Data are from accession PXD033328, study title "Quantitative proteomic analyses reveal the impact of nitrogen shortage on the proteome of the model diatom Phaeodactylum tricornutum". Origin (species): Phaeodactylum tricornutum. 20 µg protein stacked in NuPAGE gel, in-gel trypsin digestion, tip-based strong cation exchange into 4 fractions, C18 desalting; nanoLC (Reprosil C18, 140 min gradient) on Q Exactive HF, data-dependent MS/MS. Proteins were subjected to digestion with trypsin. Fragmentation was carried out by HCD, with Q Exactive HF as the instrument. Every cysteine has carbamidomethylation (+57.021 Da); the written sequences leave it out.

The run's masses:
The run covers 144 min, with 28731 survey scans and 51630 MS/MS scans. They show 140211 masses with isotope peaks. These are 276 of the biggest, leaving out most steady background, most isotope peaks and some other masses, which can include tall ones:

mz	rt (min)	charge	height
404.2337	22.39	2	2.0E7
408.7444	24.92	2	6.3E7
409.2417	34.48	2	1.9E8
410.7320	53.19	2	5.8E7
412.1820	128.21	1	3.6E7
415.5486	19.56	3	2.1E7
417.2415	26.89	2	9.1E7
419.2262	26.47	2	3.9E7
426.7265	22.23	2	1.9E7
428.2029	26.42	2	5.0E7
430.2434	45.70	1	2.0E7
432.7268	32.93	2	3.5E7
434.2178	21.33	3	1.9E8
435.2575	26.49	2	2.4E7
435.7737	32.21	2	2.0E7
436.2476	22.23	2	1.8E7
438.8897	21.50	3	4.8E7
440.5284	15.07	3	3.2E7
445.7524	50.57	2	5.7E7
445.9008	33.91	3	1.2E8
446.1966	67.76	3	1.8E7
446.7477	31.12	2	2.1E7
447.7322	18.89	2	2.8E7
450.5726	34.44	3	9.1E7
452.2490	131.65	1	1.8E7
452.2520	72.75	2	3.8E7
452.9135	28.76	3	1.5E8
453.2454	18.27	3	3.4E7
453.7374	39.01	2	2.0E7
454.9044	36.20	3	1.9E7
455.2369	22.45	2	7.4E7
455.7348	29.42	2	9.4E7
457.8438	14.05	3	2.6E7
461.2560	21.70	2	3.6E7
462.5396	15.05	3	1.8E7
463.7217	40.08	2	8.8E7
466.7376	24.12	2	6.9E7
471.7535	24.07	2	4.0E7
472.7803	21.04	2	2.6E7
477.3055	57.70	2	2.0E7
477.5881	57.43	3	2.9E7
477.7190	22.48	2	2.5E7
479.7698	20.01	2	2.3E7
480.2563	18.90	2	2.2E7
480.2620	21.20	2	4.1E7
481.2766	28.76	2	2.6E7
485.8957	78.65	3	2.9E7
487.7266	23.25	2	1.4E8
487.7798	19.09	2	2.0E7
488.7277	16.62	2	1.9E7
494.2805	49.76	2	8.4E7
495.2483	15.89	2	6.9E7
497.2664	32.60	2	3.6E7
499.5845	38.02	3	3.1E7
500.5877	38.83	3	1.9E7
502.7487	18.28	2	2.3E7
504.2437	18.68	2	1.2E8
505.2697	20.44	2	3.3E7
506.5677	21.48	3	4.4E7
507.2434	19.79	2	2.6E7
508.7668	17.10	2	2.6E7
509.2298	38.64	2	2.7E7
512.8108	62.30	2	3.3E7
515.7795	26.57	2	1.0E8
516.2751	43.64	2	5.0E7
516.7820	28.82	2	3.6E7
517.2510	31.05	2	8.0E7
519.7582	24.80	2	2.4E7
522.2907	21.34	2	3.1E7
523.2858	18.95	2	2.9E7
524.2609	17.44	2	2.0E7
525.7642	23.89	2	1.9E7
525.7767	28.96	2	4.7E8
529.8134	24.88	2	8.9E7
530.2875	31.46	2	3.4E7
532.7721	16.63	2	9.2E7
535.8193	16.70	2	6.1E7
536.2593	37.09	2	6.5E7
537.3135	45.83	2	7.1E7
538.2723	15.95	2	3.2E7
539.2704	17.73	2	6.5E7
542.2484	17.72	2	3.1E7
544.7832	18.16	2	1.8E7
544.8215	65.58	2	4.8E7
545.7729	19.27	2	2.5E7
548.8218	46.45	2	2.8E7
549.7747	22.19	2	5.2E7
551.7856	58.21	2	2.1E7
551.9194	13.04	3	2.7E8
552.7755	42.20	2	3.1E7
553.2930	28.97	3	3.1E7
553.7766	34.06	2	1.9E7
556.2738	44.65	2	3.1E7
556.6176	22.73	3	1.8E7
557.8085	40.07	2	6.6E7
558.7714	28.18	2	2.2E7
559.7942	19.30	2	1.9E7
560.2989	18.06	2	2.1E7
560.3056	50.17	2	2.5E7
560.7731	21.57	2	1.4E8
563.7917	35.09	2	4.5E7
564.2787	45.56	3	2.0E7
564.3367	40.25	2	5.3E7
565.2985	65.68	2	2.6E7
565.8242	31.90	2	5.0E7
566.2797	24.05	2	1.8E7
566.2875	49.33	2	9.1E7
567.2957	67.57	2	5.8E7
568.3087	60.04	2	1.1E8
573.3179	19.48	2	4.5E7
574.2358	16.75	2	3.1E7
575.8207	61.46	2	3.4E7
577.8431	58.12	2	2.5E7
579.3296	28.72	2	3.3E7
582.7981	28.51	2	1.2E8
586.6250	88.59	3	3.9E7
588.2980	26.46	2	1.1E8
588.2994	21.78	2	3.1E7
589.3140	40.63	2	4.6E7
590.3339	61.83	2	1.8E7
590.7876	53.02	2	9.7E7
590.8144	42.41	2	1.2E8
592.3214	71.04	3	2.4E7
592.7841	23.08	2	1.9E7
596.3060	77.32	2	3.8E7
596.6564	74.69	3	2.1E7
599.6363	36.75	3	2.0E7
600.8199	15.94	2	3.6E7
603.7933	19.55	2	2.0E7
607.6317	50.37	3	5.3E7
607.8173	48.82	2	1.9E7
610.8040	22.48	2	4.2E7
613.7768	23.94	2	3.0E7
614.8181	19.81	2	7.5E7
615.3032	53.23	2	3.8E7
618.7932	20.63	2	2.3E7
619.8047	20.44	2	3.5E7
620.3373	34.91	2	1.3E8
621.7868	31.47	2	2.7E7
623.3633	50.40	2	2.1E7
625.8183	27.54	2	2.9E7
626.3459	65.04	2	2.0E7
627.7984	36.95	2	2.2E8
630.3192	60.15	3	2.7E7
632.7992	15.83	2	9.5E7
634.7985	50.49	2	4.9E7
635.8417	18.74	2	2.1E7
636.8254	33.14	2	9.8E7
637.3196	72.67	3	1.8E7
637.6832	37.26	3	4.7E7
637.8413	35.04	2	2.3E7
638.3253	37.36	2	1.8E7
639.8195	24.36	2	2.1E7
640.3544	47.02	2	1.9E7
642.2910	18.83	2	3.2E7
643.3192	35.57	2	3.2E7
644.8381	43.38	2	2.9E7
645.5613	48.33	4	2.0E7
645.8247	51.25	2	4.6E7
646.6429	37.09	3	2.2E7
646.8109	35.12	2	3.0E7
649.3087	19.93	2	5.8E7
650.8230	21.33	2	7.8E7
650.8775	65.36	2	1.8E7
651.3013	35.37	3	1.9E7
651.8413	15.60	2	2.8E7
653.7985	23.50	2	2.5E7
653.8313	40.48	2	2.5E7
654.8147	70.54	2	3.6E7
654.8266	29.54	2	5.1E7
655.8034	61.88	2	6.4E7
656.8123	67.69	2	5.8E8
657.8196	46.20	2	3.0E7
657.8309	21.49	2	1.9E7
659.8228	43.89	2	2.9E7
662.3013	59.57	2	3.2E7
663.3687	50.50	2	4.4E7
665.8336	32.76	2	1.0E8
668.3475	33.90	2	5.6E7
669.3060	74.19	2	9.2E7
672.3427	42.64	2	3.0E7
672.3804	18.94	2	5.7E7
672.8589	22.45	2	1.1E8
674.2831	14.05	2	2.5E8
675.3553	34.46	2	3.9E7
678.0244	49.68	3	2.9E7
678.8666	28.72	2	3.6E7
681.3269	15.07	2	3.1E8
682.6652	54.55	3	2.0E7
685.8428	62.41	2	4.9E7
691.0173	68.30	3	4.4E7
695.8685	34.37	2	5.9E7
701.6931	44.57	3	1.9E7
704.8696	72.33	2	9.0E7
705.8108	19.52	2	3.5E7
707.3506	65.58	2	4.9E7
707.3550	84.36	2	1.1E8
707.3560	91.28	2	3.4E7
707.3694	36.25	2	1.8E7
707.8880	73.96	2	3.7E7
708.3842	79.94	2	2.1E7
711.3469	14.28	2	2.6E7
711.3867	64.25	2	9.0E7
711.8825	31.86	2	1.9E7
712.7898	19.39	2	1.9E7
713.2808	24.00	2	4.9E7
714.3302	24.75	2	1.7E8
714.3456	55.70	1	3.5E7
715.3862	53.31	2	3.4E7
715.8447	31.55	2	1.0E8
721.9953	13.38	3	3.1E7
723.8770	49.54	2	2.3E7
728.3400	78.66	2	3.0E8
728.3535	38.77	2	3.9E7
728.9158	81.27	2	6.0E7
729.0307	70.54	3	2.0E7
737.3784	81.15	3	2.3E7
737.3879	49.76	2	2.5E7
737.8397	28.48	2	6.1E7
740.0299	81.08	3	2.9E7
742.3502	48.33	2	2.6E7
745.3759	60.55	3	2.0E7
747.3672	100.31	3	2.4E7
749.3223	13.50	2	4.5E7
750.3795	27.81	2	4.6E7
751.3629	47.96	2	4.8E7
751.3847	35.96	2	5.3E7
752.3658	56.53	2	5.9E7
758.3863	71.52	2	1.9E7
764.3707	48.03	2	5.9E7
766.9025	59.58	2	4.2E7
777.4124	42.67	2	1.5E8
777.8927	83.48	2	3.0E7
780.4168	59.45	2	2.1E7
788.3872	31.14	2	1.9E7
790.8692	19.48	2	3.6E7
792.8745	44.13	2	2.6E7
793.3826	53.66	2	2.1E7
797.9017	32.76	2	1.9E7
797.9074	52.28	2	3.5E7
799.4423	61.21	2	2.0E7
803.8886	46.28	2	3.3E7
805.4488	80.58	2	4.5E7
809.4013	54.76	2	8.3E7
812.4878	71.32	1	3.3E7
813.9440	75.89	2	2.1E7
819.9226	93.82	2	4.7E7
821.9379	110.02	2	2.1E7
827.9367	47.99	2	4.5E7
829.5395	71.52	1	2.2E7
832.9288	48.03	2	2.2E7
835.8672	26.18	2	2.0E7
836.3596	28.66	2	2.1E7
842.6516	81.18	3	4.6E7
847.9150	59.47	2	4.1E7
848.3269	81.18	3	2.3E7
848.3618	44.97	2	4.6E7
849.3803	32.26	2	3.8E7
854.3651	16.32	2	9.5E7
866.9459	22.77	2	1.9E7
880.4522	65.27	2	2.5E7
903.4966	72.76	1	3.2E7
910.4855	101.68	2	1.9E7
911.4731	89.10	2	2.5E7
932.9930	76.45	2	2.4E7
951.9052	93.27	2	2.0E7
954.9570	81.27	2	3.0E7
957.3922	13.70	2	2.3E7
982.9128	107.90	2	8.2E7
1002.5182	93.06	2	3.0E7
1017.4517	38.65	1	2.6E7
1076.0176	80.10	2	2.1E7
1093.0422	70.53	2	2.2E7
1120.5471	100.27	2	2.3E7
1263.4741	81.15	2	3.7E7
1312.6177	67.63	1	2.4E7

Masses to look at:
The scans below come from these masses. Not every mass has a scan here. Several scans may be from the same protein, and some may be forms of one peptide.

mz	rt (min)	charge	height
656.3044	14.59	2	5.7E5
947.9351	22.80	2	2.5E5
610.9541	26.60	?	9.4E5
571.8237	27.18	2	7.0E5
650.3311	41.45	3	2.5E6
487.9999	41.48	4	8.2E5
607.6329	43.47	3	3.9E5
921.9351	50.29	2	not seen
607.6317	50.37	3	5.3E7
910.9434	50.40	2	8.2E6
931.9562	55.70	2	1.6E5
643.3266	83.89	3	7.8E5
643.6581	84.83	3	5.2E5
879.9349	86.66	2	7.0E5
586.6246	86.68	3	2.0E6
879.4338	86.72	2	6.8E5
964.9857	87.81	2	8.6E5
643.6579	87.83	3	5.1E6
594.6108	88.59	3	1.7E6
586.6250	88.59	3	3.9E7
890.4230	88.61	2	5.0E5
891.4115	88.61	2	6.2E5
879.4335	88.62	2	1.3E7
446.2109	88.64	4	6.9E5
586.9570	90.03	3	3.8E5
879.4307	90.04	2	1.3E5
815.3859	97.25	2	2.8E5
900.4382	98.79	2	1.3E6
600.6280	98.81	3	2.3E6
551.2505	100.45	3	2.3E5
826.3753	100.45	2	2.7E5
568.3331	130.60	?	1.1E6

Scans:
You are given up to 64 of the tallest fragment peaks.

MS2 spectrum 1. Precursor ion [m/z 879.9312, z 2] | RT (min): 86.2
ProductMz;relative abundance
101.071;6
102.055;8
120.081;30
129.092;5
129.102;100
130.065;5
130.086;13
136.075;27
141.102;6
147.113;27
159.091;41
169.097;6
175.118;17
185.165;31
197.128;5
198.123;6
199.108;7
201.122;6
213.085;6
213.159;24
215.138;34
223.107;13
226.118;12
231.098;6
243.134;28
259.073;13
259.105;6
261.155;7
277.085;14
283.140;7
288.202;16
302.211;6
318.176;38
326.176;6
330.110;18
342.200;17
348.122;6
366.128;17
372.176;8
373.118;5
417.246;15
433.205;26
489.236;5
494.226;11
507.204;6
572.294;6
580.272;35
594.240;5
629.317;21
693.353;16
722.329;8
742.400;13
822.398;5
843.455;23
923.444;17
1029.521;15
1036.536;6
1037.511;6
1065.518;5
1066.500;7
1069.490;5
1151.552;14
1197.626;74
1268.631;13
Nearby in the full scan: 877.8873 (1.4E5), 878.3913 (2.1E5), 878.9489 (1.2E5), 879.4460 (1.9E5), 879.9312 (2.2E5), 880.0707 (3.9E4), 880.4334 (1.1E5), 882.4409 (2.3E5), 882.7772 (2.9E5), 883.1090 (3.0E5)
Peptide: KSYDLDITEIFDGNK at M+1
Confidence: 99%
Next best: none in contention
Explained peaks:
| m/z | ion |
|---|---|
| 102.055 | E immonium |
| 120.081 | F immonium |
| 129.102 | y1-H2O |
| 130.086 | y1-NH3 |
| 136.075 | Y immonium |
| 147.113 | y1 |
| 198.123 | b2-H2O |
| 199.108 | b2-NH3 |
| 261.155 | y2 |
| 318.176 | y3 |
| 342.200 | internal-LDI |
| 366.128 | internal-SYD |
| 433.205 | y4 |
| 494.226 | b4 |
| 580.272 | y5 |
| 693.353 | y6 |
| 722.329 | b6 |
| 822.398 | y7 |
| 923.444 | y8 |
| 1036.536 | y9 |
| 1037.511 | a9 |
| 1065.518 | b9 |
| 1151.552 | y10 |

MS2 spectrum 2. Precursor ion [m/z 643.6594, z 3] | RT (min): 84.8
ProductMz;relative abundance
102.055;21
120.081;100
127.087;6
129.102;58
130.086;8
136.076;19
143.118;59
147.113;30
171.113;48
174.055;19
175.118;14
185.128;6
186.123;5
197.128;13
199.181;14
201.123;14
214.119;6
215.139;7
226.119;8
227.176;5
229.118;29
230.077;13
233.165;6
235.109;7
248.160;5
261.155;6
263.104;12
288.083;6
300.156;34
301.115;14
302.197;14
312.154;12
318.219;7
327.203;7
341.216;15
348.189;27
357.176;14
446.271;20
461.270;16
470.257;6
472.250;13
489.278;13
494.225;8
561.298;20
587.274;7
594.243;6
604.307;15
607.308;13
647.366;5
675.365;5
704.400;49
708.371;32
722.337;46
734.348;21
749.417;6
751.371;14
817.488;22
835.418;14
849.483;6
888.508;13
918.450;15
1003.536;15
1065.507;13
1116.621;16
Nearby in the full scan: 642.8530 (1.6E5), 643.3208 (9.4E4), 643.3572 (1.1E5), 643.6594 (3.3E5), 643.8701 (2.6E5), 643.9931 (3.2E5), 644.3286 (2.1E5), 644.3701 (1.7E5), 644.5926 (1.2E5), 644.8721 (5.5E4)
Peptide: KSYDLDITEIFDGNK[Carbamyl]K
Confidence: 90%
Next best: none in contention
Explained peaks:
| m/z | ion |
|---|---|
| 102.055 | E immonium |
| 120.081 | F immonium |
| 129.102 | y1-H2O |
| 130.086 | y1-NH3 |
| 136.076 | Y immonium |
| 147.113 | y1 |
| 318.219 | y2 |
| 472.250 | y4-NH3 |
| 489.278 | y4 |
| 494.225 | b4 |
| 587.274 | y5-NH3 |
| 604.307 | y5 |
| 607.308 | b5 |
| 722.337 | b6 |
| 734.348 | y6-NH3 |
| 751.371 | y6 |
| 835.418 | b7 |
| 918.450 | b8-H2O |
| 1065.507 | b9 |

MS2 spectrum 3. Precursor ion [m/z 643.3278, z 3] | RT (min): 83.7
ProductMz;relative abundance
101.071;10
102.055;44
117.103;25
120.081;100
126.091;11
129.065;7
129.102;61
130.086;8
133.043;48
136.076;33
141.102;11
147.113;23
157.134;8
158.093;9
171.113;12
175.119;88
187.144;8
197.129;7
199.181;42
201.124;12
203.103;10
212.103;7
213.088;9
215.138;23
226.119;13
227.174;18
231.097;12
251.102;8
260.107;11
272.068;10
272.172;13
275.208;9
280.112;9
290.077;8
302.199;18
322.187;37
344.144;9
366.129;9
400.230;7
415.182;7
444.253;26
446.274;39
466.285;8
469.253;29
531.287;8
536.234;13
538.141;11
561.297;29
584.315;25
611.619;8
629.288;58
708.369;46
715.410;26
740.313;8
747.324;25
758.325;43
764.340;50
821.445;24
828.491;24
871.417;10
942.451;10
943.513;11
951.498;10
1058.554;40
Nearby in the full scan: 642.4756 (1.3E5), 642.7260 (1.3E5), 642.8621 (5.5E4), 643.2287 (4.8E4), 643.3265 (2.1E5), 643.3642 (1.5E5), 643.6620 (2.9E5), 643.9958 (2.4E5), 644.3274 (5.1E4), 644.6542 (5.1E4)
Peptide: [Acetyl]-KSYDLDITEIFDGNKK
Confidence: 80%
Next best: none in contention
Explained peaks:
| m/z | ion |
|---|---|
| 102.055 | E immonium |
| 120.081 | F immonium |
| 129.102 | y1-H2O |
| 130.086 | y1-NH3 |
| 136.076 | Y immonium |
| 147.113 | y1 |
| 171.113 | b1 |
| 260.107 | b4-NH3²⁺ |
| 275.208 | y2 |
| 344.144 | internal-DLD |
| 366.129 | internal-SYD |
| 446.274 | y4 |
| 536.234 | b4 |
| 561.297 | y5 |
| 708.369 | y6 |
| 747.324 | b6-NH3 |
| 764.340 | b6 |
| 821.445 | y7 |

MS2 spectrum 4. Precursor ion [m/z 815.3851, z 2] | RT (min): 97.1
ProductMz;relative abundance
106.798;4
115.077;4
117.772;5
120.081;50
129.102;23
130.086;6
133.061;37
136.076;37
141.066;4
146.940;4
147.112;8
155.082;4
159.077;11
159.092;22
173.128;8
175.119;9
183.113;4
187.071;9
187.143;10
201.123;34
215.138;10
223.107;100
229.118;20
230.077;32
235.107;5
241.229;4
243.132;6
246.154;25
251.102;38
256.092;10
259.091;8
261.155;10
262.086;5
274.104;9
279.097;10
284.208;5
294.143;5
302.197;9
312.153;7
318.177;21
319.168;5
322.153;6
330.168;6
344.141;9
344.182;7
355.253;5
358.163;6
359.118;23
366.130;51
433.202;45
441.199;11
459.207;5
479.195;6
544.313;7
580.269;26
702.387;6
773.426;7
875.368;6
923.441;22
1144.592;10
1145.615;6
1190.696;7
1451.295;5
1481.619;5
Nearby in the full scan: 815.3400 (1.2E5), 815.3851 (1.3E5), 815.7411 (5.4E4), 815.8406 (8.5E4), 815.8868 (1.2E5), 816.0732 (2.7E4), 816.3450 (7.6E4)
Peptide: SYDLDITEIFDGNK
Confidence: 99%
Next best: none in contention
Explained peaks:
| m/z | ion |
|---|---|
| 120.081 | F immonium |
| 129.102 | y1-H2O |
| 130.086 | y1-NH3 |
| 136.076 | Y immonium |
| 147.112 | y1 |
| 187.143 | internal-IT-CO |
| 201.123 | internal-DL-CO |
| 215.138 | internal-IT |
| 223.107 | a2 |
| 229.118 | internal-DL |
| 243.132 | internal-EI |
| 251.102 | b2 |
| 261.155 | y2 |
| 279.097 | internal-YD |
| 318.177 | y3 |
| 344.182 | internal-ITE |
| 366.130 | b3 |
| 433.202 | y4 |
| 459.207 | internal-DITE |
| 580.269 | y5 |
| 923.441 | y8 |

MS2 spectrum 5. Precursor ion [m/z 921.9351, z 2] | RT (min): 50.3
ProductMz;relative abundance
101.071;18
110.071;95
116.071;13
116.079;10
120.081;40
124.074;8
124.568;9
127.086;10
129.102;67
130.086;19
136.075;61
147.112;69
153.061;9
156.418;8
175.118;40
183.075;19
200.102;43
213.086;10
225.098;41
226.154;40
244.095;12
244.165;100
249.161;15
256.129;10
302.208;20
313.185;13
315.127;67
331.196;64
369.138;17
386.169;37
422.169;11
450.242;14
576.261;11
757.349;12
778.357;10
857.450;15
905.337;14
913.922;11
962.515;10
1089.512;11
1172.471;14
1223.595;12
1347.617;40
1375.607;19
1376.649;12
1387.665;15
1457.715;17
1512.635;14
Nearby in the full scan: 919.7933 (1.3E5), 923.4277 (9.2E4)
Peptide: AQDAAYFDTLGTVHSPK with a sodium ion in place of a proton (+21.982 Da) (unlocalised)
Confidence: 90%
Next best: none in contention
Explained peaks:
| m/z | ion |
|---|---|
| 101.071 | Q immonium |
| 110.071 | H immonium |
| 120.081 | F immonium |
| 129.102 | y1-H2O |
| 130.086 | y1-NH3 |
| 136.075 | Y immonium |
| 147.112 | y1 |
| 183.075 | b2-NH3 |
| 200.102 | b2 |
| 225.098 | internal-HS |
| 226.154 | y2-H2O |
| 244.165 | y2 |
| 313.185 | y3-H2O |
| 315.127 | b3 |
| 331.196 | y3 |
| 369.138 | b4-NH3 |
| 386.169 | b4 |
| 450.242 | y4-H2O |
| 1223.595 | y11 |
| 1347.617 | a13 |
| 1375.607 | b13 |
| 1457.715 | y13 |

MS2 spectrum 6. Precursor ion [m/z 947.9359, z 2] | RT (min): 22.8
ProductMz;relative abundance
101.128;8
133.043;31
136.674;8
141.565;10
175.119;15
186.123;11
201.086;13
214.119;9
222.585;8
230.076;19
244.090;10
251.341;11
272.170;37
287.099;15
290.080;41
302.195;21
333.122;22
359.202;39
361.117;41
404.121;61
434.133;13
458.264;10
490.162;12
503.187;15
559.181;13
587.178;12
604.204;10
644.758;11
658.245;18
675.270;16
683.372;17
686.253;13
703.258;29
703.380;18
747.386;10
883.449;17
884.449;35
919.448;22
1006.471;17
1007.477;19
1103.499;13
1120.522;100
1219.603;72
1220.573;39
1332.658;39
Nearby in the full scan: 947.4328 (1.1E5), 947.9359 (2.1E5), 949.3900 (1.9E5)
Peptide: NDGM[Oxidation]QLVNSSEGSTVSPR at M+1
Confidence: 99%
Next best: none in contention
Explained peaks:
| m/z | ion |
|---|---|
| 175.119 | y1 |
| 186.123 | internal-VN-CO |
| 214.119 | internal-VN |
| 230.076 | b2 |
| 272.170 | y2 |
| 287.099 | b3 |
| 333.122 | internal-GM[Oxidation]Q |
| 359.202 | y3 |
| 434.133 | b4 |
| 458.264 | y4 |
| 658.245 | b6-NH3 |
| 675.270 | b6 |
| 703.380 | y7 |
| 919.448 | y9 |
| 1006.471 | y10 |
| 1007.477 | y10 M+1 |
| 1103.499 | y11-NH3 |
| 1120.522 | y11 |
| 1219.603 | y12 |
| 1332.658 | y13 |

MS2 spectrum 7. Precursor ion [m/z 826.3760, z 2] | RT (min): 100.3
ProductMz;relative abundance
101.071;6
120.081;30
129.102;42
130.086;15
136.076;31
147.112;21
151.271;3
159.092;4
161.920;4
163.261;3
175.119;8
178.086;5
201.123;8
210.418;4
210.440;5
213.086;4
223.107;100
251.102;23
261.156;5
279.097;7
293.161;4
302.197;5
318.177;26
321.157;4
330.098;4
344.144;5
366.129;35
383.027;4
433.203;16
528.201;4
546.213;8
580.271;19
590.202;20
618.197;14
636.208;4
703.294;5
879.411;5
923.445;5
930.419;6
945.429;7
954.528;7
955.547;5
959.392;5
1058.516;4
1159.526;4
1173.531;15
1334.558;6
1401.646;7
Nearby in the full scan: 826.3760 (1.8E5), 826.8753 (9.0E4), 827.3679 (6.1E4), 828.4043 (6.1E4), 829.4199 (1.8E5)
Compared with scan 4, the neutral mass is about 21.98 Da heavier. Shared peaks include scan 4's b2, b3, y1, y2, y3, y4 and y5. Shifted by that mass: that scan's y8 to 945.429.
Peptide: SYDLDITEIFDGNK and a sodium ion in place of a proton (+21.982 Da), position not fixed by the fragments
Confidence: 90%
Next best: none in contention
Explained peaks:
| m/z | ion |
|---|---|
| 120.081 | F immonium |
| 129.102 | y1-H2O |
| 130.086 | y1-NH3 |
| 136.076 | Y immonium |
| 147.112 | y1 |
| 223.107 | a2 |
| 251.102 | b2 |
| 261.156 | y2 |
| 279.097 | internal-YD |
| 318.177 | y3 |
| 344.144 | internal-DLD |
| 366.129 | b3 |
| 433.203 | y4 |
| 580.271 | y5 |
| 945.429 | y8 |
| 959.392 | b8 |
| 1058.516 | y9 |
| 1173.531 | y10 |
| 1401.646 | y12 |

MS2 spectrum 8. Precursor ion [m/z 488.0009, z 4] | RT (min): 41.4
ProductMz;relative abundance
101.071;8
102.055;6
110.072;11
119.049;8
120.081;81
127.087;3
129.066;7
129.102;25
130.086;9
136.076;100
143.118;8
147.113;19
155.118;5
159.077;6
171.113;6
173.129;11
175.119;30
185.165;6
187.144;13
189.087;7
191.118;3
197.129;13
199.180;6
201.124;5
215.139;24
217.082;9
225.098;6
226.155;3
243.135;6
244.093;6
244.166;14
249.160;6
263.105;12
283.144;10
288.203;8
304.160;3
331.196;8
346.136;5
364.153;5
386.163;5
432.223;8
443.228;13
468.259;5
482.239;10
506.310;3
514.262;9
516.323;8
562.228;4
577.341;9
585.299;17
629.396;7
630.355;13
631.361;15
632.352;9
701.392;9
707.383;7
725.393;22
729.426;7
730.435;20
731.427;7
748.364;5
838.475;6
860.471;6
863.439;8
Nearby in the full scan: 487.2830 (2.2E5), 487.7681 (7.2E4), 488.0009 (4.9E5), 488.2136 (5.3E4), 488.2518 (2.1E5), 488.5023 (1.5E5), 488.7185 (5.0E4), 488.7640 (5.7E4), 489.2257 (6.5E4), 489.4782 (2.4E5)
Compared with scan 5, the neutral mass is about 106.12 Da heavier. Recurring here: that scan's y1, y2 and y3.
Peptide: KAQDAAYFDTLGTVHSPK
Confidence: 99%
Next best: none in contention
Explained peaks:
| m/z | ion |
|---|---|
| 101.071 | Q immonium |
| 110.072 | H immonium |
| 120.081 | F immonium |
| 129.102 | y1-H2O |
| 130.086 | y1-NH3 |
| 136.076 | Y immonium |
| 143.118 | internal-LG-CO |
| 147.113 | y1 |
| 159.077 | internal-GT |
| 171.113 | internal-LG |
| 173.129 | internal-TV-CO |
| 187.144 | internal-TL-CO |
| 189.087 | internal-DT-CO |
| 197.129 | internal-TL-H2O |
| 201.124 | internal-TV |
| 215.139 | internal-TL |
| 217.082 | internal-DT |
| 225.098 | internal-HS |
| 226.155 | y2-H2O |
| 244.093 | internal-QD |
| 244.166 | y2 |
| 263.105 | internal-FD |
| 331.196 | y3 |
| 364.153 | internal-FDT |
| 443.228 | b4 |
| 468.259 | y4 |
| 514.262 | b5 |
| 585.299 | b6 |
| 707.383 | y7-H2O |
| 725.393 | y7 |
| 748.364 | b7 |
| 838.475 | y8 |

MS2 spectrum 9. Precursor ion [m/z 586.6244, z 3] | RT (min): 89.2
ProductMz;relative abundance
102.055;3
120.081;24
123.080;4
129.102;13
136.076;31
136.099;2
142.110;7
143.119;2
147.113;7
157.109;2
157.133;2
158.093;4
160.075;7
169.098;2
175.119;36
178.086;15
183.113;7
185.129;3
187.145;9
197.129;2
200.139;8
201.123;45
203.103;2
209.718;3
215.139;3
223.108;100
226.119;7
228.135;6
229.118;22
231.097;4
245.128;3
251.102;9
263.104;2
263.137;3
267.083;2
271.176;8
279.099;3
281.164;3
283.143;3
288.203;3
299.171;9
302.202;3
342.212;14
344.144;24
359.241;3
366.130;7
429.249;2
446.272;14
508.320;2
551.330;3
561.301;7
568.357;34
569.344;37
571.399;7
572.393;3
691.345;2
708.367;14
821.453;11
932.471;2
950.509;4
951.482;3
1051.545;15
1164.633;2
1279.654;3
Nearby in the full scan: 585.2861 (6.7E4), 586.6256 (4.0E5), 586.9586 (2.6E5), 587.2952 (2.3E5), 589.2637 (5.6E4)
Relative to scan 4, the neutral mass is about 128.10 Da heavier. The peaks in common include that scan's b2, b3 and y1. Shifted by that mass: scan 4's y3 to 446.272 (y4 here), y4 to 561.301 (y5 here), y5 to 708.367 (y6 here), y8 to 1051.545 (y9 here).
Peptide: SYDLDITEIFDGNKK
Confidence: 99%
Next best: none in contention
Explained peaks:
| m/z | ion |
|---|---|
| 102.055 | E immonium |
| 120.081 | F immonium |
| 129.102 | y1-H2O |
| 136.076 | Y immonium |
| 147.113 | y1 |
| 223.108 | a2 |
| 251.102 | b2 |
| 344.144 | internal-DLD |
| 366.130 | b3 |
| 429.249 | y4-NH3 |
| 446.272 | y4 |
| 561.301 | y5 |
| 691.345 | y6-NH3 |
| 708.367 | y6 |
| 821.453 | y7 |
| 1051.545 | y9 |
| 1164.633 | y10 |
| 1279.654 | y11 |

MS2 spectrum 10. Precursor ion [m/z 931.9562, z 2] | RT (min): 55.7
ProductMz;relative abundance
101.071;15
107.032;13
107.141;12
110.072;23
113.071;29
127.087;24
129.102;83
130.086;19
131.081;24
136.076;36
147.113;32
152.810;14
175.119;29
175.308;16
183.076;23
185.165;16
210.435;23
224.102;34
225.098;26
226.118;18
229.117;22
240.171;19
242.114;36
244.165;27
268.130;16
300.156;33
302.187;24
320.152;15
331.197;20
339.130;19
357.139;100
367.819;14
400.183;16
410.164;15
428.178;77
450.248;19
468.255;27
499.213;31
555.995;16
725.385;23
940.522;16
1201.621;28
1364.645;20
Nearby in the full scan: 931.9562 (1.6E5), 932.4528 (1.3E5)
Against scan 5, this peptide measures about 20.04 Da heavier. Shared peaks include that scan's y1, y2 and y3.
Peptide: [Acetyl]-AQDAAYFDTLGTVHSPK
Confidence: 85%
Next best: none in contention
Explained peaks:
| m/z | ion |
|---|---|
| 101.071 | Q immonium |
| 110.072 | H immonium |
| 129.102 | y1-H2O |
| 130.086 | y1-NH3 |
| 136.076 | Y immonium |
| 147.113 | y1 |
| 224.102 | b2-H2O |
| 225.098 | internal-HS |
| 242.114 | b2 |
| 244.165 | y2 |
| 331.197 | y3 |
| 339.130 | b3-H2O |
| 357.139 | b3 |
| 400.183 | a4 |
| 410.164 | b4-H2O |
| 428.178 | b4 |
| 450.248 | y4-H2O |
| 468.255 | y4 |
| 499.213 | b5 |
| 725.385 | y7 |
| 1201.621 | y11 |

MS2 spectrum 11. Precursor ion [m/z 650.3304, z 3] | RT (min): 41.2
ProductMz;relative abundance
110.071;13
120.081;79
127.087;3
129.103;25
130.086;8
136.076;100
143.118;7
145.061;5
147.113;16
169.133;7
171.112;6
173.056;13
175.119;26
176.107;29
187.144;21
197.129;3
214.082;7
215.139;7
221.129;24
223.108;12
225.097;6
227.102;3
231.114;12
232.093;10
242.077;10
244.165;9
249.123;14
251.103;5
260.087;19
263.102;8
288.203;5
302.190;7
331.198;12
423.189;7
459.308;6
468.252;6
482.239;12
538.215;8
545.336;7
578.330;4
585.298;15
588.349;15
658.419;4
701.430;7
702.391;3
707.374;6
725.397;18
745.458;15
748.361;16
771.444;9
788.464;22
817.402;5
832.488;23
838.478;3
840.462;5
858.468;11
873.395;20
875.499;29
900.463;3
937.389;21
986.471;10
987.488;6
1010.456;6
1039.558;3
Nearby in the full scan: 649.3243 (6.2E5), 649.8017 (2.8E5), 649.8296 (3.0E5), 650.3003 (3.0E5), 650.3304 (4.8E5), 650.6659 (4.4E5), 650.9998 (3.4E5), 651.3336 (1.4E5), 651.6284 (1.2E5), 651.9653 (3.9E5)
Same neutral mass as scan 8, in a different charge state and at about the same time. Recurring here: scan 8's b6, b7, y1, y2, y3, y4, y7 and y8.
Peptide: KAQDAAYFDTLGTVHSPK
Confidence: 99%
Next best: none in contention
Explained peaks:
| m/z | ion |
|---|---|
| 110.071 | H immonium |
| 120.081 | F immonium |
| 129.103 | y1-H2O |
| 130.086 | y1-NH3 |
| 136.076 | Y immonium |
| 147.113 | y1 |
| 244.165 | y2 |
| 249.123 | b5-NH3²⁺ |
| 331.198 | y3 |
| 468.252 | y4 |
| 585.298 | b6 |
| 725.397 | y7 |
| 748.361 | b7 |
| 838.478 | y8 |
| 1010.456 | b9 |

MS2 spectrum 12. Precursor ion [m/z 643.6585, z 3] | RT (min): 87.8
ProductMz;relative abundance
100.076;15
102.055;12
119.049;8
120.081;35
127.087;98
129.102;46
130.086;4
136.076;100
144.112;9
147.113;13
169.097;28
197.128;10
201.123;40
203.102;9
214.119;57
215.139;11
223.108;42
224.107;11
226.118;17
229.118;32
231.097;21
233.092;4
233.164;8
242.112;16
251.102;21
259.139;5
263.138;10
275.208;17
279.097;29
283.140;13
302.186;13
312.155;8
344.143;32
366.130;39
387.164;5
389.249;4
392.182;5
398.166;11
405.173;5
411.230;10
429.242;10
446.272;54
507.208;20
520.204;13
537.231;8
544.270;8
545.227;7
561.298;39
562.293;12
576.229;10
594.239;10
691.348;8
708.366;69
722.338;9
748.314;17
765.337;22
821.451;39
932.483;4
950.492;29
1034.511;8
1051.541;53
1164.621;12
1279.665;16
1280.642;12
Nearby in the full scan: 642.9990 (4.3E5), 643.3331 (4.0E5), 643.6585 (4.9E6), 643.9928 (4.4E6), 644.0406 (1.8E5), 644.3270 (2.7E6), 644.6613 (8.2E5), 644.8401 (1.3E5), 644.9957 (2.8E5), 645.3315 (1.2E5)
Against scan 9, this peptide measures about 171.10 Da heavier. Recurring here: that scan's y1, y4, y5, y6, y7, y9, y10 and y11. Shifted by that mass: scan 9's b3 to 537.231 (b4 here).
Peptide: [Carbamyl]-KSYDLDITEIFDGNKK
Confidence: 75%
Next best: K[Carbamyl]SYDLDITEIFDGNKK (15%)
Same sequence; the site is what is uncertain.
Explained peaks under the best match:
| m/z | ion |
|---|---|
| 102.055 | E immonium |
| 120.081 | F immonium |
| 129.102 | y1-H2O |
| 130.086 | y1-NH3 |
| 136.076 | Y immonium |
| 144.112 | a1 |
| 147.113 | y1 |
| 197.128 | internal-IT-H2O |
| 201.123 | internal-DL-CO |
| 203.102 | internal-TE-CO |
| 215.139 | internal-IT |
| 223.108 | internal-SY-CO |
| 229.118 | internal-DL |
| 231.097 | internal-TE |
| 233.092 | internal-SY-H2O |
| 242.112 | b2-NH3 |
| 251.102 | internal-SY |
| 259.139 | b2 |
| 275.208 | y2 |
| 279.097 | internal-YD |
| 344.143 | internal-DLD |
| 366.130 | internal-SYD |
| 389.249 | y3 |
| 392.182 | internal-YDL |
| 405.173 | b3-NH3 |
| 411.230 | y7²⁺ |
| 429.242 | y4-NH3 |
| 446.272 | y4 |
| 507.208 | internal-YDLD |
| 520.204 | b4-NH3 |
| 537.231 | b4 |
| 544.270 | y5-NH3 |
| 561.298 | y5 |
| 691.348 | y6-NH3 |
| 708.366 | y6 |
| 748.314 | b6-NH3 |
| 765.337 | b6 |
| 821.451 | y7 |
| 932.483 | y8-H2O |
| 950.492 | y8 |
| 1034.511 | y9-NH3 |
| 1051.541 | y9 |
| 1164.621 | y10 |
| 1279.665 | y11 |

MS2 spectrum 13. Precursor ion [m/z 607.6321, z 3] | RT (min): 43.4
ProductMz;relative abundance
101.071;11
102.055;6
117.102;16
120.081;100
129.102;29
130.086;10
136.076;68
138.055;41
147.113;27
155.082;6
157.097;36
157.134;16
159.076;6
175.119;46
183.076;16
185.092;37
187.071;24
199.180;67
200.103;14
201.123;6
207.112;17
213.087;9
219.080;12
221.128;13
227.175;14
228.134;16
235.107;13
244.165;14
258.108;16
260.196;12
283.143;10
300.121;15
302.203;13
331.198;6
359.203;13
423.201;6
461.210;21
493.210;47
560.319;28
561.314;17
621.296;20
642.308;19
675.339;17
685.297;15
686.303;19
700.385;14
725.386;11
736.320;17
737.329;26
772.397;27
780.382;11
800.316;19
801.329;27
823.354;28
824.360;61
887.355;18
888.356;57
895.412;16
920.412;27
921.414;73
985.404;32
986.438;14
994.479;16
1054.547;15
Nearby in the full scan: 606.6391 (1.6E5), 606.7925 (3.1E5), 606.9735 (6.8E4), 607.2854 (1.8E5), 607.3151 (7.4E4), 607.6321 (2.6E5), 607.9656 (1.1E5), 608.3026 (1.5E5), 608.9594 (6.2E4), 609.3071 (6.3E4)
Against scan 5, this peptide measures about 21.98 Da lighter. The peaks in common include that scan's b2, y1, y2 and y3.
Peptide: AQDAAYFDTLGTVHSPK
Confidence: 90%
Next best: none in contention
Explained peaks:
| m/z | ion |
|---|---|
| 101.071 | Q immonium |
| 120.081 | F immonium |
| 129.102 | y1-H2O |
| 130.086 | y1-NH3 |
| 136.076 | Y immonium |
| 147.113 | y1 |
| 157.097 | y3-H2O²⁺ |
| 183.076 | b2-NH3 |
| 200.103 | b2 |
| 244.165 | y2 |
| 258.108 | internal-DAA |
| 331.198 | y3 |
| 725.386 | y7 |
| 737.329 | b14-NH3²⁺ |
| 1054.547 | y10 |

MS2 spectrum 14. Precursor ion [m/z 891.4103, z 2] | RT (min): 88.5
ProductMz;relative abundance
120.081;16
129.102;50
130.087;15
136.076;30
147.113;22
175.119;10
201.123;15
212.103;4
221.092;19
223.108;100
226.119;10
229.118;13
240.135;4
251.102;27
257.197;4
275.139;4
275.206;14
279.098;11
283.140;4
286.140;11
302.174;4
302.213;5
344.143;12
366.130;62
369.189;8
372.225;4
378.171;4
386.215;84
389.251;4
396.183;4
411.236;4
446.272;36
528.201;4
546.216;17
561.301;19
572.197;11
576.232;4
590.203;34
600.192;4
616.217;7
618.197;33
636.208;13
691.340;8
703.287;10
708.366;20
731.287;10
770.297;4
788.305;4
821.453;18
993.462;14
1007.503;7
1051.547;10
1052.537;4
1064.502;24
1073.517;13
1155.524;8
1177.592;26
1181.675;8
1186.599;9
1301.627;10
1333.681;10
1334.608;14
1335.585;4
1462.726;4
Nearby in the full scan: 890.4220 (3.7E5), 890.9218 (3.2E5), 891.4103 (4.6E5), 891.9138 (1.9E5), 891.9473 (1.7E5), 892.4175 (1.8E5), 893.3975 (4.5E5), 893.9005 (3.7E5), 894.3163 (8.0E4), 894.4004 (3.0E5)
Against scan 9, this peptide measures about 23.95 Da heavier. Shared peaks include that scan's b2, b3, y1, y4, y5, y6, y7 and y9.
Peptide: SYDLDITEIFDGNKK plus an aluminium ion in place of three protons (+23.958 Da), site not determined
Confidence: 90%
Next best: none in contention
Explained peaks:
| m/z | ion |
|---|---|
| 120.081 | F immonium |
| 129.102 | y1-H2O |
| 130.087 | y1-NH3 |
| 136.076 | Y immonium |
| 147.113 | y1 |
| 201.123 | internal-DL-CO |
| 223.108 | a2 |
| 229.118 | internal-DL |
| 251.102 | b2 |
| 257.197 | y2-H2O |
| 275.206 | y2 |
| 279.098 | internal-YD |
| 366.130 | b3 |
| 372.225 | y3-NH3 |
| 389.251 | y3 |
| 411.236 | y7²⁺ |
| 446.272 | y4 |
| 561.301 | y5 |
| 590.203 | a5 |
| 600.192 | b5-H2O |
| 618.197 | b5 |
| 691.340 | y6-NH3 |
| 703.287 | a6 |
| 708.366 | y6 |
| 731.287 | b6 |
| 821.453 | y7 |
| 1051.547 | y9 |

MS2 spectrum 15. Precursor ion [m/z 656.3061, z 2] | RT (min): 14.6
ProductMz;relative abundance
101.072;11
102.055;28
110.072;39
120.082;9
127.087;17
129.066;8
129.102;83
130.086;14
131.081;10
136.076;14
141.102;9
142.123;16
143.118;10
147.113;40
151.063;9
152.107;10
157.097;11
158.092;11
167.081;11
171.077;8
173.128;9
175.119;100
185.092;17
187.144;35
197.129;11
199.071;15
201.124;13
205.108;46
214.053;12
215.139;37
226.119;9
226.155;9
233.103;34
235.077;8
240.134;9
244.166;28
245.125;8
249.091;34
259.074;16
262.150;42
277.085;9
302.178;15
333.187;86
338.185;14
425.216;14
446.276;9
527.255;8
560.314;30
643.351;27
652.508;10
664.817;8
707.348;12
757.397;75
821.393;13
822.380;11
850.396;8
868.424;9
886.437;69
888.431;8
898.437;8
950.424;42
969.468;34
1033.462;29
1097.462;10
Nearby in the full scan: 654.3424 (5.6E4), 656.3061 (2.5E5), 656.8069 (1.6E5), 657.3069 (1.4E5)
Peptide: LTM[Oxidation]ENM[Oxidation]NLASR
Confidence: 99%
Next best: none in contention
Explained peaks:
| m/z | ion |
|---|---|
| 102.055 | E immonium |
| 158.092 | y1-NH3 |
| 175.119 | y1 |
| 187.144 | a2 |
| 197.129 | b2-H2O |
| 215.139 | b2 |
| 245.125 | y2-NH3 |
| 262.150 | y2 |
| 333.187 | y3 |
| 446.276 | y4 |
| 560.314 | y5 |
| 643.351 | y6-CH4SO |
| 707.348 | y6 |
| 757.397 | y7-CH4SO |
| 821.393 | y7 |
| 886.437 | y8-CH4SO |
| 950.424 | y8 |
| 1097.462 | y9 |

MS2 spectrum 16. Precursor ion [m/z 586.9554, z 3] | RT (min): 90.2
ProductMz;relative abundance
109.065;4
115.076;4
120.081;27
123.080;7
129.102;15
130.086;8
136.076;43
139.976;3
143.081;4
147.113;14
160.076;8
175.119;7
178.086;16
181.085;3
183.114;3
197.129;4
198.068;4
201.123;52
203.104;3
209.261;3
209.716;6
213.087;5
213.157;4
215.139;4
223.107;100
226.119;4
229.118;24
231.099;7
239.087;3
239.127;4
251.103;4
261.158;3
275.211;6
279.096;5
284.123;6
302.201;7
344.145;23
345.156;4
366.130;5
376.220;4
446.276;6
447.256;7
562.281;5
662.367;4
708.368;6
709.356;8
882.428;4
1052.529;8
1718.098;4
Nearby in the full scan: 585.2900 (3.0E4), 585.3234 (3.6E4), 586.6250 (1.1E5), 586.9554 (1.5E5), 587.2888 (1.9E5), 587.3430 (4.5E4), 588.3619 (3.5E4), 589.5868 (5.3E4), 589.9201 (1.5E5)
Relative to scan 9, the neutral mass is about 0.99 Da heavier. Shared peaks include scan 9's b2, b3 and y1. Shifted by that mass: that scan's y4 to 447.256, y5 to 562.281, y6 to 709.356, y9 to 1052.529.
Peptide: SYDLDITEIFDGN[Deamidated]KK
Confidence: 95%
Next best: none in contention
Explained peaks:
| m/z | ion |
|---|---|
| 120.081 | F immonium |
| 129.102 | y1-H2O |
| 130.086 | y1-NH3 |
| 136.076 | Y immonium |
| 147.113 | y1 |
| 197.129 | internal-IT-H2O |
| 201.123 | internal-DL-CO |
| 203.104 | internal-TE-CO |
| 213.087 | internal-TE-H2O |
| 215.139 | internal-IT |
| 223.107 | a2 |
| 229.118 | internal-DL |
| 231.099 | internal-TE |
| 251.103 | b2 |
| 261.158 | internal-IF |
| 275.211 | y2 |
| 279.096 | internal-YD |
| 344.145 | internal-DLD |
| 366.130 | b3 |
| 447.256 | y4 |
| 562.281 | y5 |
| 709.356 | y6 |
| 1052.529 | y9 |

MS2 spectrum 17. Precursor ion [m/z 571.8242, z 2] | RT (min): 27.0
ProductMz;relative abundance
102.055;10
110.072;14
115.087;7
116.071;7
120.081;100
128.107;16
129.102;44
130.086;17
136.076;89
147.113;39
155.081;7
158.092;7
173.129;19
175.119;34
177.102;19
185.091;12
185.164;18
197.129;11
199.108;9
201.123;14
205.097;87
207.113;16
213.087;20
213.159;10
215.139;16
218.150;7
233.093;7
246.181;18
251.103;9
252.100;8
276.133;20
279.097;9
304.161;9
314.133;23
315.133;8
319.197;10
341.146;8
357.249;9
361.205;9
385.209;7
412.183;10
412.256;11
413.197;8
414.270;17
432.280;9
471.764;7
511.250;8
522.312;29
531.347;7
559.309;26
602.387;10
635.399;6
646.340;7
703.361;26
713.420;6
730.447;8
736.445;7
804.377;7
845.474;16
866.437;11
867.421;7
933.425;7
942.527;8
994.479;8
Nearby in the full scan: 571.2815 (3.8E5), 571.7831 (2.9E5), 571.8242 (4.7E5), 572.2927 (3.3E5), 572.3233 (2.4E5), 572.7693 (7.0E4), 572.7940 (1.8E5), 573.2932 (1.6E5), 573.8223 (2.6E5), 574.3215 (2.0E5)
Peptide: VTPDQAVLTAK
Confidence: 99%
Next best: none in contention
Explained peaks:
| m/z | ion |
|---|---|
| 129.102 | y1-H2O |
| 130.086 | y1-NH3 |
| 147.113 | y1 |
| 173.129 | a2 |
| 201.123 | b2 |
| 218.150 | y2 |
| 319.197 | y3 |
| 385.209 | a4 |
| 413.197 | b4 |
| 414.270 | y4-H2O |
| 432.280 | y4 |
| 471.764 | y9²⁺ |
| 531.347 | y5 |
| 602.387 | y6 |
| 713.420 | y7-NH3 |
| 730.447 | y7 |
| 845.474 | y8 |
| 942.527 | y9 |
Probably co-isolated: FGAYGSPTDVK/2 at m/z 571.28, with b2 205.097, y2 246.181, b3 276.133, y3 361.205, y5 559.309, y6 646.340, y7 703.361, y10 994.479

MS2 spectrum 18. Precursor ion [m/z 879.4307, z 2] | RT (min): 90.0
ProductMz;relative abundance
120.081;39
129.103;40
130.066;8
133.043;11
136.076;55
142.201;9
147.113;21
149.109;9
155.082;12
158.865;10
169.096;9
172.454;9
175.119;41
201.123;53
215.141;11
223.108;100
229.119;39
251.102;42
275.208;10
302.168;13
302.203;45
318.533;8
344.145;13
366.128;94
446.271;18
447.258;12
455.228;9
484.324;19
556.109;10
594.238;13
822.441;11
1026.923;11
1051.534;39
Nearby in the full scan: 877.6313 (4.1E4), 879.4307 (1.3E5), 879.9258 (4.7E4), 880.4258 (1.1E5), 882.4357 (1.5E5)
Same neutral mass as scan 9, in a different charge state. Shared peaks include scan 9's b2, b3, y1, y4 and y9.
Peptide: SYDLDITEIFDGNKK
Confidence: 99%
Next best: none in contention
Explained peaks:
| m/z | ion |
|---|---|
| 120.081 | F immonium |
| 129.103 | y1-H2O |
| 136.076 | Y immonium |
| 147.113 | y1 |
| 201.123 | internal-DL-CO |
| 215.141 | internal-IT |
| 223.108 | a2 |
| 229.119 | internal-DL |
| 251.102 | b2 |
| 275.208 | y2 |
| 344.145 | internal-DLD |
| 366.128 | b3 |
| 446.271 | y4 |
| 594.238 | b5 |
| 1051.534 | y9 |

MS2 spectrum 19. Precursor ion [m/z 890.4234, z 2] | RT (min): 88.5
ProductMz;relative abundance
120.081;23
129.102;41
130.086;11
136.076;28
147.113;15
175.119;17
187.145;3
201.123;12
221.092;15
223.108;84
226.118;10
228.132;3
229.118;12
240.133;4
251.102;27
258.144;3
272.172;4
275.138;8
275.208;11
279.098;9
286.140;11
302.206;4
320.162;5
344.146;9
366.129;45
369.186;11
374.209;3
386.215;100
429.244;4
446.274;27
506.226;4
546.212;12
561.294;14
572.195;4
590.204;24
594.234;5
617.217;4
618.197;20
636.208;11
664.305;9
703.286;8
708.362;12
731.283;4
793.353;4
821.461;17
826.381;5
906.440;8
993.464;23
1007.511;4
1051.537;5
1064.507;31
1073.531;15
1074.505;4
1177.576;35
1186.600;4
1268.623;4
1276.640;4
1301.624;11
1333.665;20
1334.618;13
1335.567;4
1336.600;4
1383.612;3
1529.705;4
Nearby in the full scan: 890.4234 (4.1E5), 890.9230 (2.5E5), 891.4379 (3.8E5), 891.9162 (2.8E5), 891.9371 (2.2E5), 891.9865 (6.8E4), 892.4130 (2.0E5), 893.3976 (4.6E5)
Against scan 9, this peptide measures about 21.98 Da heavier. The peaks in common include scan 9's b2, b3, y1, y4, y5, y6 and y7. Moved by the same mass: scan 9's y9 to 1073.531, y10 to 1186.600, y11 to 1301.624.
Peptide: SYDLDITEIFDGNKK plus a sodium ion in place of a proton (+21.982 Da), site not determined
Confidence: 90%
Next best: none in contention
Explained peaks:
| m/z | ion |
|---|---|
| 120.081 | F immonium |
| 129.102 | y1-H2O |
| 130.086 | y1-NH3 |
| 136.076 | Y immonium |
| 147.113 | y1 |
| 223.108 | a2 |
| 251.102 | b2 |
| 275.208 | y2 |
| 344.146 | internal-DLD |
| 366.129 | b3 |
| 429.244 | y4-NH3 |
| 446.274 | y4 |
| 561.294 | y5 |
| 594.234 | b5 |
| 708.362 | y6 |
| 821.461 | y7 |
| 1073.531 | y9 |
| 1186.600 | y10 |
| 1301.624 | y11 |

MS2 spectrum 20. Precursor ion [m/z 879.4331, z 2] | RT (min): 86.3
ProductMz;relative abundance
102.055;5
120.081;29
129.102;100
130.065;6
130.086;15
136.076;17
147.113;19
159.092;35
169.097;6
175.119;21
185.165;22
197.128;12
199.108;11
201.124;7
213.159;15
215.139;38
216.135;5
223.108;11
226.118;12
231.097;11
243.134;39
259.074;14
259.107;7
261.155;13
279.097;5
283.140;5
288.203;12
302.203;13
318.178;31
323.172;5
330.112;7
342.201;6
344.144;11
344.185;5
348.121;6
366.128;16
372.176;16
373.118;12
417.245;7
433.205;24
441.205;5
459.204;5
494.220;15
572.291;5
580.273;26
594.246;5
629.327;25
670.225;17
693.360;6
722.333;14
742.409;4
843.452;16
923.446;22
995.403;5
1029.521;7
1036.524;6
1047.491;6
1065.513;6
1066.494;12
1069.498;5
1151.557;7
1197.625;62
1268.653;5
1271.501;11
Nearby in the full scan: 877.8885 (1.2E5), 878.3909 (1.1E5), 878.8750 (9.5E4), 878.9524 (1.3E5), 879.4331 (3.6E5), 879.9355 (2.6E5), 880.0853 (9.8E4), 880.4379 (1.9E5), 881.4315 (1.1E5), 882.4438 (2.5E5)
Relative to scan 4, the neutral mass is about 128.10 Da heavier. Shared peaks include that scan's y1, y2, y3, y4, y5 and y8. Shifted by that mass: scan 4's b3 to 494.220 (b4 here).
Peptide: KSYDLDITEIFDGNK
Confidence: 99%
Next best: none in contention
Explained peaks:
| m/z | ion |
|---|---|
| 102.055 | E immonium |
| 120.081 | F immonium |
| 129.102 | y1-H2O |
| 130.086 | y1-NH3 |
| 136.076 | Y immonium |
| 147.113 | y1 |
| 199.108 | b2-NH3 |
| 216.135 | b2 |
| 261.155 | y2 |
| 318.178 | y3 |
| 344.144 | internal-DLD |
| 348.121 | internal-SYD-H2O |
| 366.128 | internal-SYD |
| 433.205 | y4 |
| 494.220 | b4 |
| 580.273 | y5 |
| 693.360 | y6 |
| 722.333 | b6 |
| 923.446 | y8 |
| 1036.524 | y9 |
| 1047.491 | b9-H2O |
| 1065.513 | b9 |
| 1151.557 | y10 |
Probably co-isolated: VIEM[Oxidation]APAWTLPDELR/2 at m/z 878.95, with y1 175.119, b2 213.159, y2 288.203, b3 342.201, y3 417.245, y5 629.327, y6 742.409, y7 843.452, y10 1197.625

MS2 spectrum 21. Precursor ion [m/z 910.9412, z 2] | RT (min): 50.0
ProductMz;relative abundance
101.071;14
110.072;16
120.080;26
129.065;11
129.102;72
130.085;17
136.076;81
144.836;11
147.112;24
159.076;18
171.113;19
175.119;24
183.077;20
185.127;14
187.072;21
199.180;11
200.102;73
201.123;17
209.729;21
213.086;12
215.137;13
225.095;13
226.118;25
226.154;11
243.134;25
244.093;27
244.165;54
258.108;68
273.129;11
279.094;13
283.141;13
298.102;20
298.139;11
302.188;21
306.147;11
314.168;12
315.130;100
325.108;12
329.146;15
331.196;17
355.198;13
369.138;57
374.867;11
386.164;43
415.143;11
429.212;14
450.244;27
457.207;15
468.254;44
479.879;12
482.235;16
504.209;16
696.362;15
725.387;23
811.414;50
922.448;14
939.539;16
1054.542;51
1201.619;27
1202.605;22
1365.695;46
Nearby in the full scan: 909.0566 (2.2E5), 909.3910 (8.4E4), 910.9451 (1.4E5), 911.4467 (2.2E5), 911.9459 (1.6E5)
The same neutral mass as scan 13, at another charge, but 7 min later. Shared peaks include that scan's b2, y1, y2, y3, y7 and y10.
Peptide: AQDAAYFDTLGTVHSPK
Confidence: 99%
Next best: none in contention
Explained peaks:
| m/z | ion |
|---|---|
| 101.071 | Q immonium |
| 110.072 | H immonium |
| 120.080 | F immonium |
| 129.102 | y1-H2O |
| 130.085 | y1-NH3 |
| 136.076 | Y immonium |
| 147.112 | y1 |
| 159.076 | internal-GT |
| 171.113 | internal-LG |
| 183.077 | b2-NH3 |
| 187.072 | internal-DA |
| 200.102 | b2 |
| 201.123 | internal-TV |
| 215.137 | internal-TL |
| 225.095 | internal-HS |
| 226.154 | y2-H2O |
| 244.093 | internal-QD |
| 244.165 | y2 |
| 258.108 | internal-DAA |
| 298.102 | b3-NH3 |
| 314.168 | y3-NH3 |
| 315.130 | b3 |
| 331.196 | y3 |
| 369.138 | b4-NH3 |
| 386.164 | b4 |
| 450.244 | y4-H2O |
| 457.207 | b5 |
| 468.254 | y4 |
| 725.387 | y7 |
| 939.539 | y9 |
| 1054.542 | y10 |
| 1201.619 | y11 |

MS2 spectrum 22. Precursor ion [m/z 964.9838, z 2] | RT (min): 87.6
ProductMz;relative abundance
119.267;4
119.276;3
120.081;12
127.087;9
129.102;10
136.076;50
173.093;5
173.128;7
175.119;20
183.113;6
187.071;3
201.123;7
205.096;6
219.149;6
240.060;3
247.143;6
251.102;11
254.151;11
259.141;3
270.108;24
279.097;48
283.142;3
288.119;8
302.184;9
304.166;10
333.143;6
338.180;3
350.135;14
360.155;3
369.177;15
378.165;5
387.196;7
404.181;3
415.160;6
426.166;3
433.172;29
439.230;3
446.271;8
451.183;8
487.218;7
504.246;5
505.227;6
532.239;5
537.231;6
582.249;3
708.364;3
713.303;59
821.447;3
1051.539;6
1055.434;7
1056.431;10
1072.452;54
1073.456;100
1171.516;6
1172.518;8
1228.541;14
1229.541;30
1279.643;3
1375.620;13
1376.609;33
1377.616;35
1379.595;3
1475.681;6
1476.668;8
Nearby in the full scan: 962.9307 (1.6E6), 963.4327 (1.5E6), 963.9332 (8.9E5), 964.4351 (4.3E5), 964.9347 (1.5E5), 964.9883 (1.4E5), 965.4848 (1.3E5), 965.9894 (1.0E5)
Peptide: K[Carbamyl]SYDLDITEIFDGNKK
Confidence: 40%
Next best: none in contention
Explained peaks:
| m/z | ion |
|---|---|
| 120.081 | F immonium |
| 129.102 | y1-H2O |
| 136.076 | Y immonium |
| 259.141 | b2 |
| 446.271 | y4 |
| 537.231 | b4 |
| 708.364 | y6 |
| 821.447 | y7 |
| 1051.539 | y9 |
| 1279.643 | y11 |

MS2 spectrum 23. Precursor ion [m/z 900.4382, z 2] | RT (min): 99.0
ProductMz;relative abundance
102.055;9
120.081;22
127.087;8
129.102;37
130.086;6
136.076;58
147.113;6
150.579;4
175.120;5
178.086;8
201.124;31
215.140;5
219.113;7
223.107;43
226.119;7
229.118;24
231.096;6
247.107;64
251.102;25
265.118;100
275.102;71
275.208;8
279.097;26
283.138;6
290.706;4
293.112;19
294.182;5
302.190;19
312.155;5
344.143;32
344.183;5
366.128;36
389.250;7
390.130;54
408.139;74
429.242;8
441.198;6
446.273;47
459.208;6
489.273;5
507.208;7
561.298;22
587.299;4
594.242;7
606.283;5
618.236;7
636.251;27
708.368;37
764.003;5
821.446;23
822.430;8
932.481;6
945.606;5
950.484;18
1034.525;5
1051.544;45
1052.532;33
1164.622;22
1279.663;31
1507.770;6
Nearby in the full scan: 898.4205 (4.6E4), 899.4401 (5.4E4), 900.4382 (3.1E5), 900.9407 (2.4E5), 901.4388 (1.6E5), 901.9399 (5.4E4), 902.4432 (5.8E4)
Compared with scan 9, the neutral mass is about 42.01 Da heavier. The peaks in common include scan 9's y1, y4, y5, y6, y7, y9, y10 and y11. Shifted by that mass: that scan's b2 to 293.112, b3 to 408.139.
Peptide: [Acetyl]-SYDLDITEIFDGNKK
Confidence: 85%
Next best: none in contention
Explained peaks:
| m/z | ion |
|---|---|
| 102.055 | a1 |
| 120.081 | F immonium |
| 129.102 | y1-H2O |
| 130.086 | y1-NH3 |
| 136.076 | Y immonium |
| 147.113 | y1 |
| 201.124 | internal-DL-CO |
| 215.140 | internal-IT |
| 229.118 | internal-DL |
| 231.096 | internal-TE |
| 251.102 | internal-YD-CO |
| 265.118 | a2 |
| 275.102 | b2-H2O |
| 275.208 | y2 |
| 279.097 | internal-YD |
| 293.112 | b2 |
| 344.143 | internal-DLD |
| 344.183 | internal-ITE |
| 389.250 | y3 |
| 390.130 | b3-H2O |
| 408.139 | b3 |
| 429.242 | y4-NH3 |
| 446.273 | y4 |
| 459.208 | internal-DITE |
| 507.208 | internal-YDLD |
| 561.298 | y5 |
| 618.236 | b5-H2O |
| 636.251 | b5 |
| 708.368 | y6 |
| 821.446 | y7 |
| 932.481 | y8-H2O |
| 950.484 | y8 |
| 1034.525 | y9-NH3 |
| 1051.544 | y9 |
| 1164.622 | y10 |
| 1279.663 | y11 |
| 1507.770 | y13 |

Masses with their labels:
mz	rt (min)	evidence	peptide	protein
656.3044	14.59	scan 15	LTM[Oxidation]ENM[Oxidation]NLASR	Uncharacterized protein (B7G8G7)
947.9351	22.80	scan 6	NDGM[Oxidation]QLVNSSEGSTVSPR at M+1	Uncharacterized protein (B7G8G7)
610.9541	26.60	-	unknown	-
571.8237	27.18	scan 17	VTPDQAVLTAK	Uncharacterized protein (B7G8G7)
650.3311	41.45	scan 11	KAQDAAYFDTLGTVHSPK	Carbonic anhydrase (Q945G8)
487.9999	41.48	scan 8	KAQDAAYFDTLGTVHSPK	Carbonic anhydrase (Q945G8)
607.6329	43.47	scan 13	AQDAAYFDTLGTVHSPK	Carbonic anhydrase (Q945G8)
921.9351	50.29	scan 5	AQDAAYFDTLGTVHSPK with a sodium ion in place of a proton (+21.982 Da) (unlocalised)	Carbonic anhydrase (Q945G8)
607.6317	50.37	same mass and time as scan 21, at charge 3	AQDAAYFDTLGTVHSPK	Carbonic anhydrase (Q945G8)
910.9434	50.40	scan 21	AQDAAYFDTLGTVHSPK	Carbonic anhydrase (Q945G8)
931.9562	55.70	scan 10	[Acetyl]-AQDAAYFDTLGTVHSPK	Carbonic anhydrase (Q945G8)
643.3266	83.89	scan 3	[Acetyl]-KSYDLDITEIFDGNKK (uncertain)	Carbonic anhydrase (Q945G8), if the peptide is right
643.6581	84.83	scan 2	KSYDLDITEIFDGNK[Carbamyl]K	Carbonic anhydrase (Q945G8)
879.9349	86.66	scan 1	KSYDLDITEIFDGNK at M+1	Carbonic anhydrase (Q945G8)
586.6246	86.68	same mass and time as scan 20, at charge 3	KSYDLDITEIFDGNK	Carbonic anhydrase (Q945G8)
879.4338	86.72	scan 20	KSYDLDITEIFDGNK	Carbonic anhydrase (Q945G8)
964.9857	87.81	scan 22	K[Carbamyl]SYDLDITEIFDGNKK (only a guess)	Carbonic anhydrase (Q945G8), if the peptide is right
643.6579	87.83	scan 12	[Carbamyl]-KSYDLDITEIFDGNKK (site uncertain)	Carbonic anhydrase (Q945G8)
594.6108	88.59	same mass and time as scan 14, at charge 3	SYDLDITEIFDGNKK plus an aluminium ion in place of three protons (+23.958 Da), site not determined	Carbonic anhydrase (Q945G8)
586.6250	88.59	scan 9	SYDLDITEIFDGNKK	Carbonic anhydrase (Q945G8)
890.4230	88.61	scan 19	SYDLDITEIFDGNKK + a sodium ion in place of a proton (+21.982 Da) (site open)	Carbonic anhydrase (Q945G8)
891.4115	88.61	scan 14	SYDLDITEIFDGNKK plus an aluminium ion in place of three protons (+23.958 Da), site not determined	Carbonic anhydrase (Q945G8)
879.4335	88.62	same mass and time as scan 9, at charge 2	SYDLDITEIFDGNKK	Carbonic anhydrase (Q945G8)
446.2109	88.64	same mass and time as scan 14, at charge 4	SYDLDITEIFDGNKK, carrying an aluminium ion in place of three protons (+23.958 Da) at an undetermined site	Carbonic anhydrase (Q945G8)
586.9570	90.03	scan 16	SYDLDITEIFDGN[Deamidated]KK	Carbonic anhydrase (Q945G8)
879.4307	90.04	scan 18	SYDLDITEIFDGNKK	Carbonic anhydrase (Q945G8)
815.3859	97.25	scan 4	SYDLDITEIFDGNK	Carbonic anhydrase (Q945G8)
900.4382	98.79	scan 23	[Acetyl]-SYDLDITEIFDGNKK	Carbonic anhydrase (Q945G8)
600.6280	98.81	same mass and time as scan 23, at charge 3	[Acetyl]-SYDLDITEIFDGNKK	Carbonic anhydrase (Q945G8)
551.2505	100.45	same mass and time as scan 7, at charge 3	SYDLDITEIFDGNK plus a sodium ion in place of a proton (+21.982 Da), site not determined	Carbonic anhydrase (Q945G8)
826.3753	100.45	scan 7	SYDLDITEIFDGNK with a sodium ion in place of a proton (+21.982 Da); the site is not settled	Carbonic anhydrase (Q945G8)
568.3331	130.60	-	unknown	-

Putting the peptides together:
- Scans 1, 2, 4, 5, 7, 8, 9, 10, 11, 12, 13, 14, 16, 18, 19, 20, 21 and 23: 6 peptides of Carbonic anhydrase (CA, Q945G8). These scans cover residues 53-68 and 74-91 of its 282 residues. Scans 3 and 22 may belong here too.
- Scans 6, 15 and 17: 3 peptides of Uncharacterized protein (PHATRDRAFT_48813, B7G8G7). These scans cover residues 58-68, 93-103 and 250-267 of its 317 residues.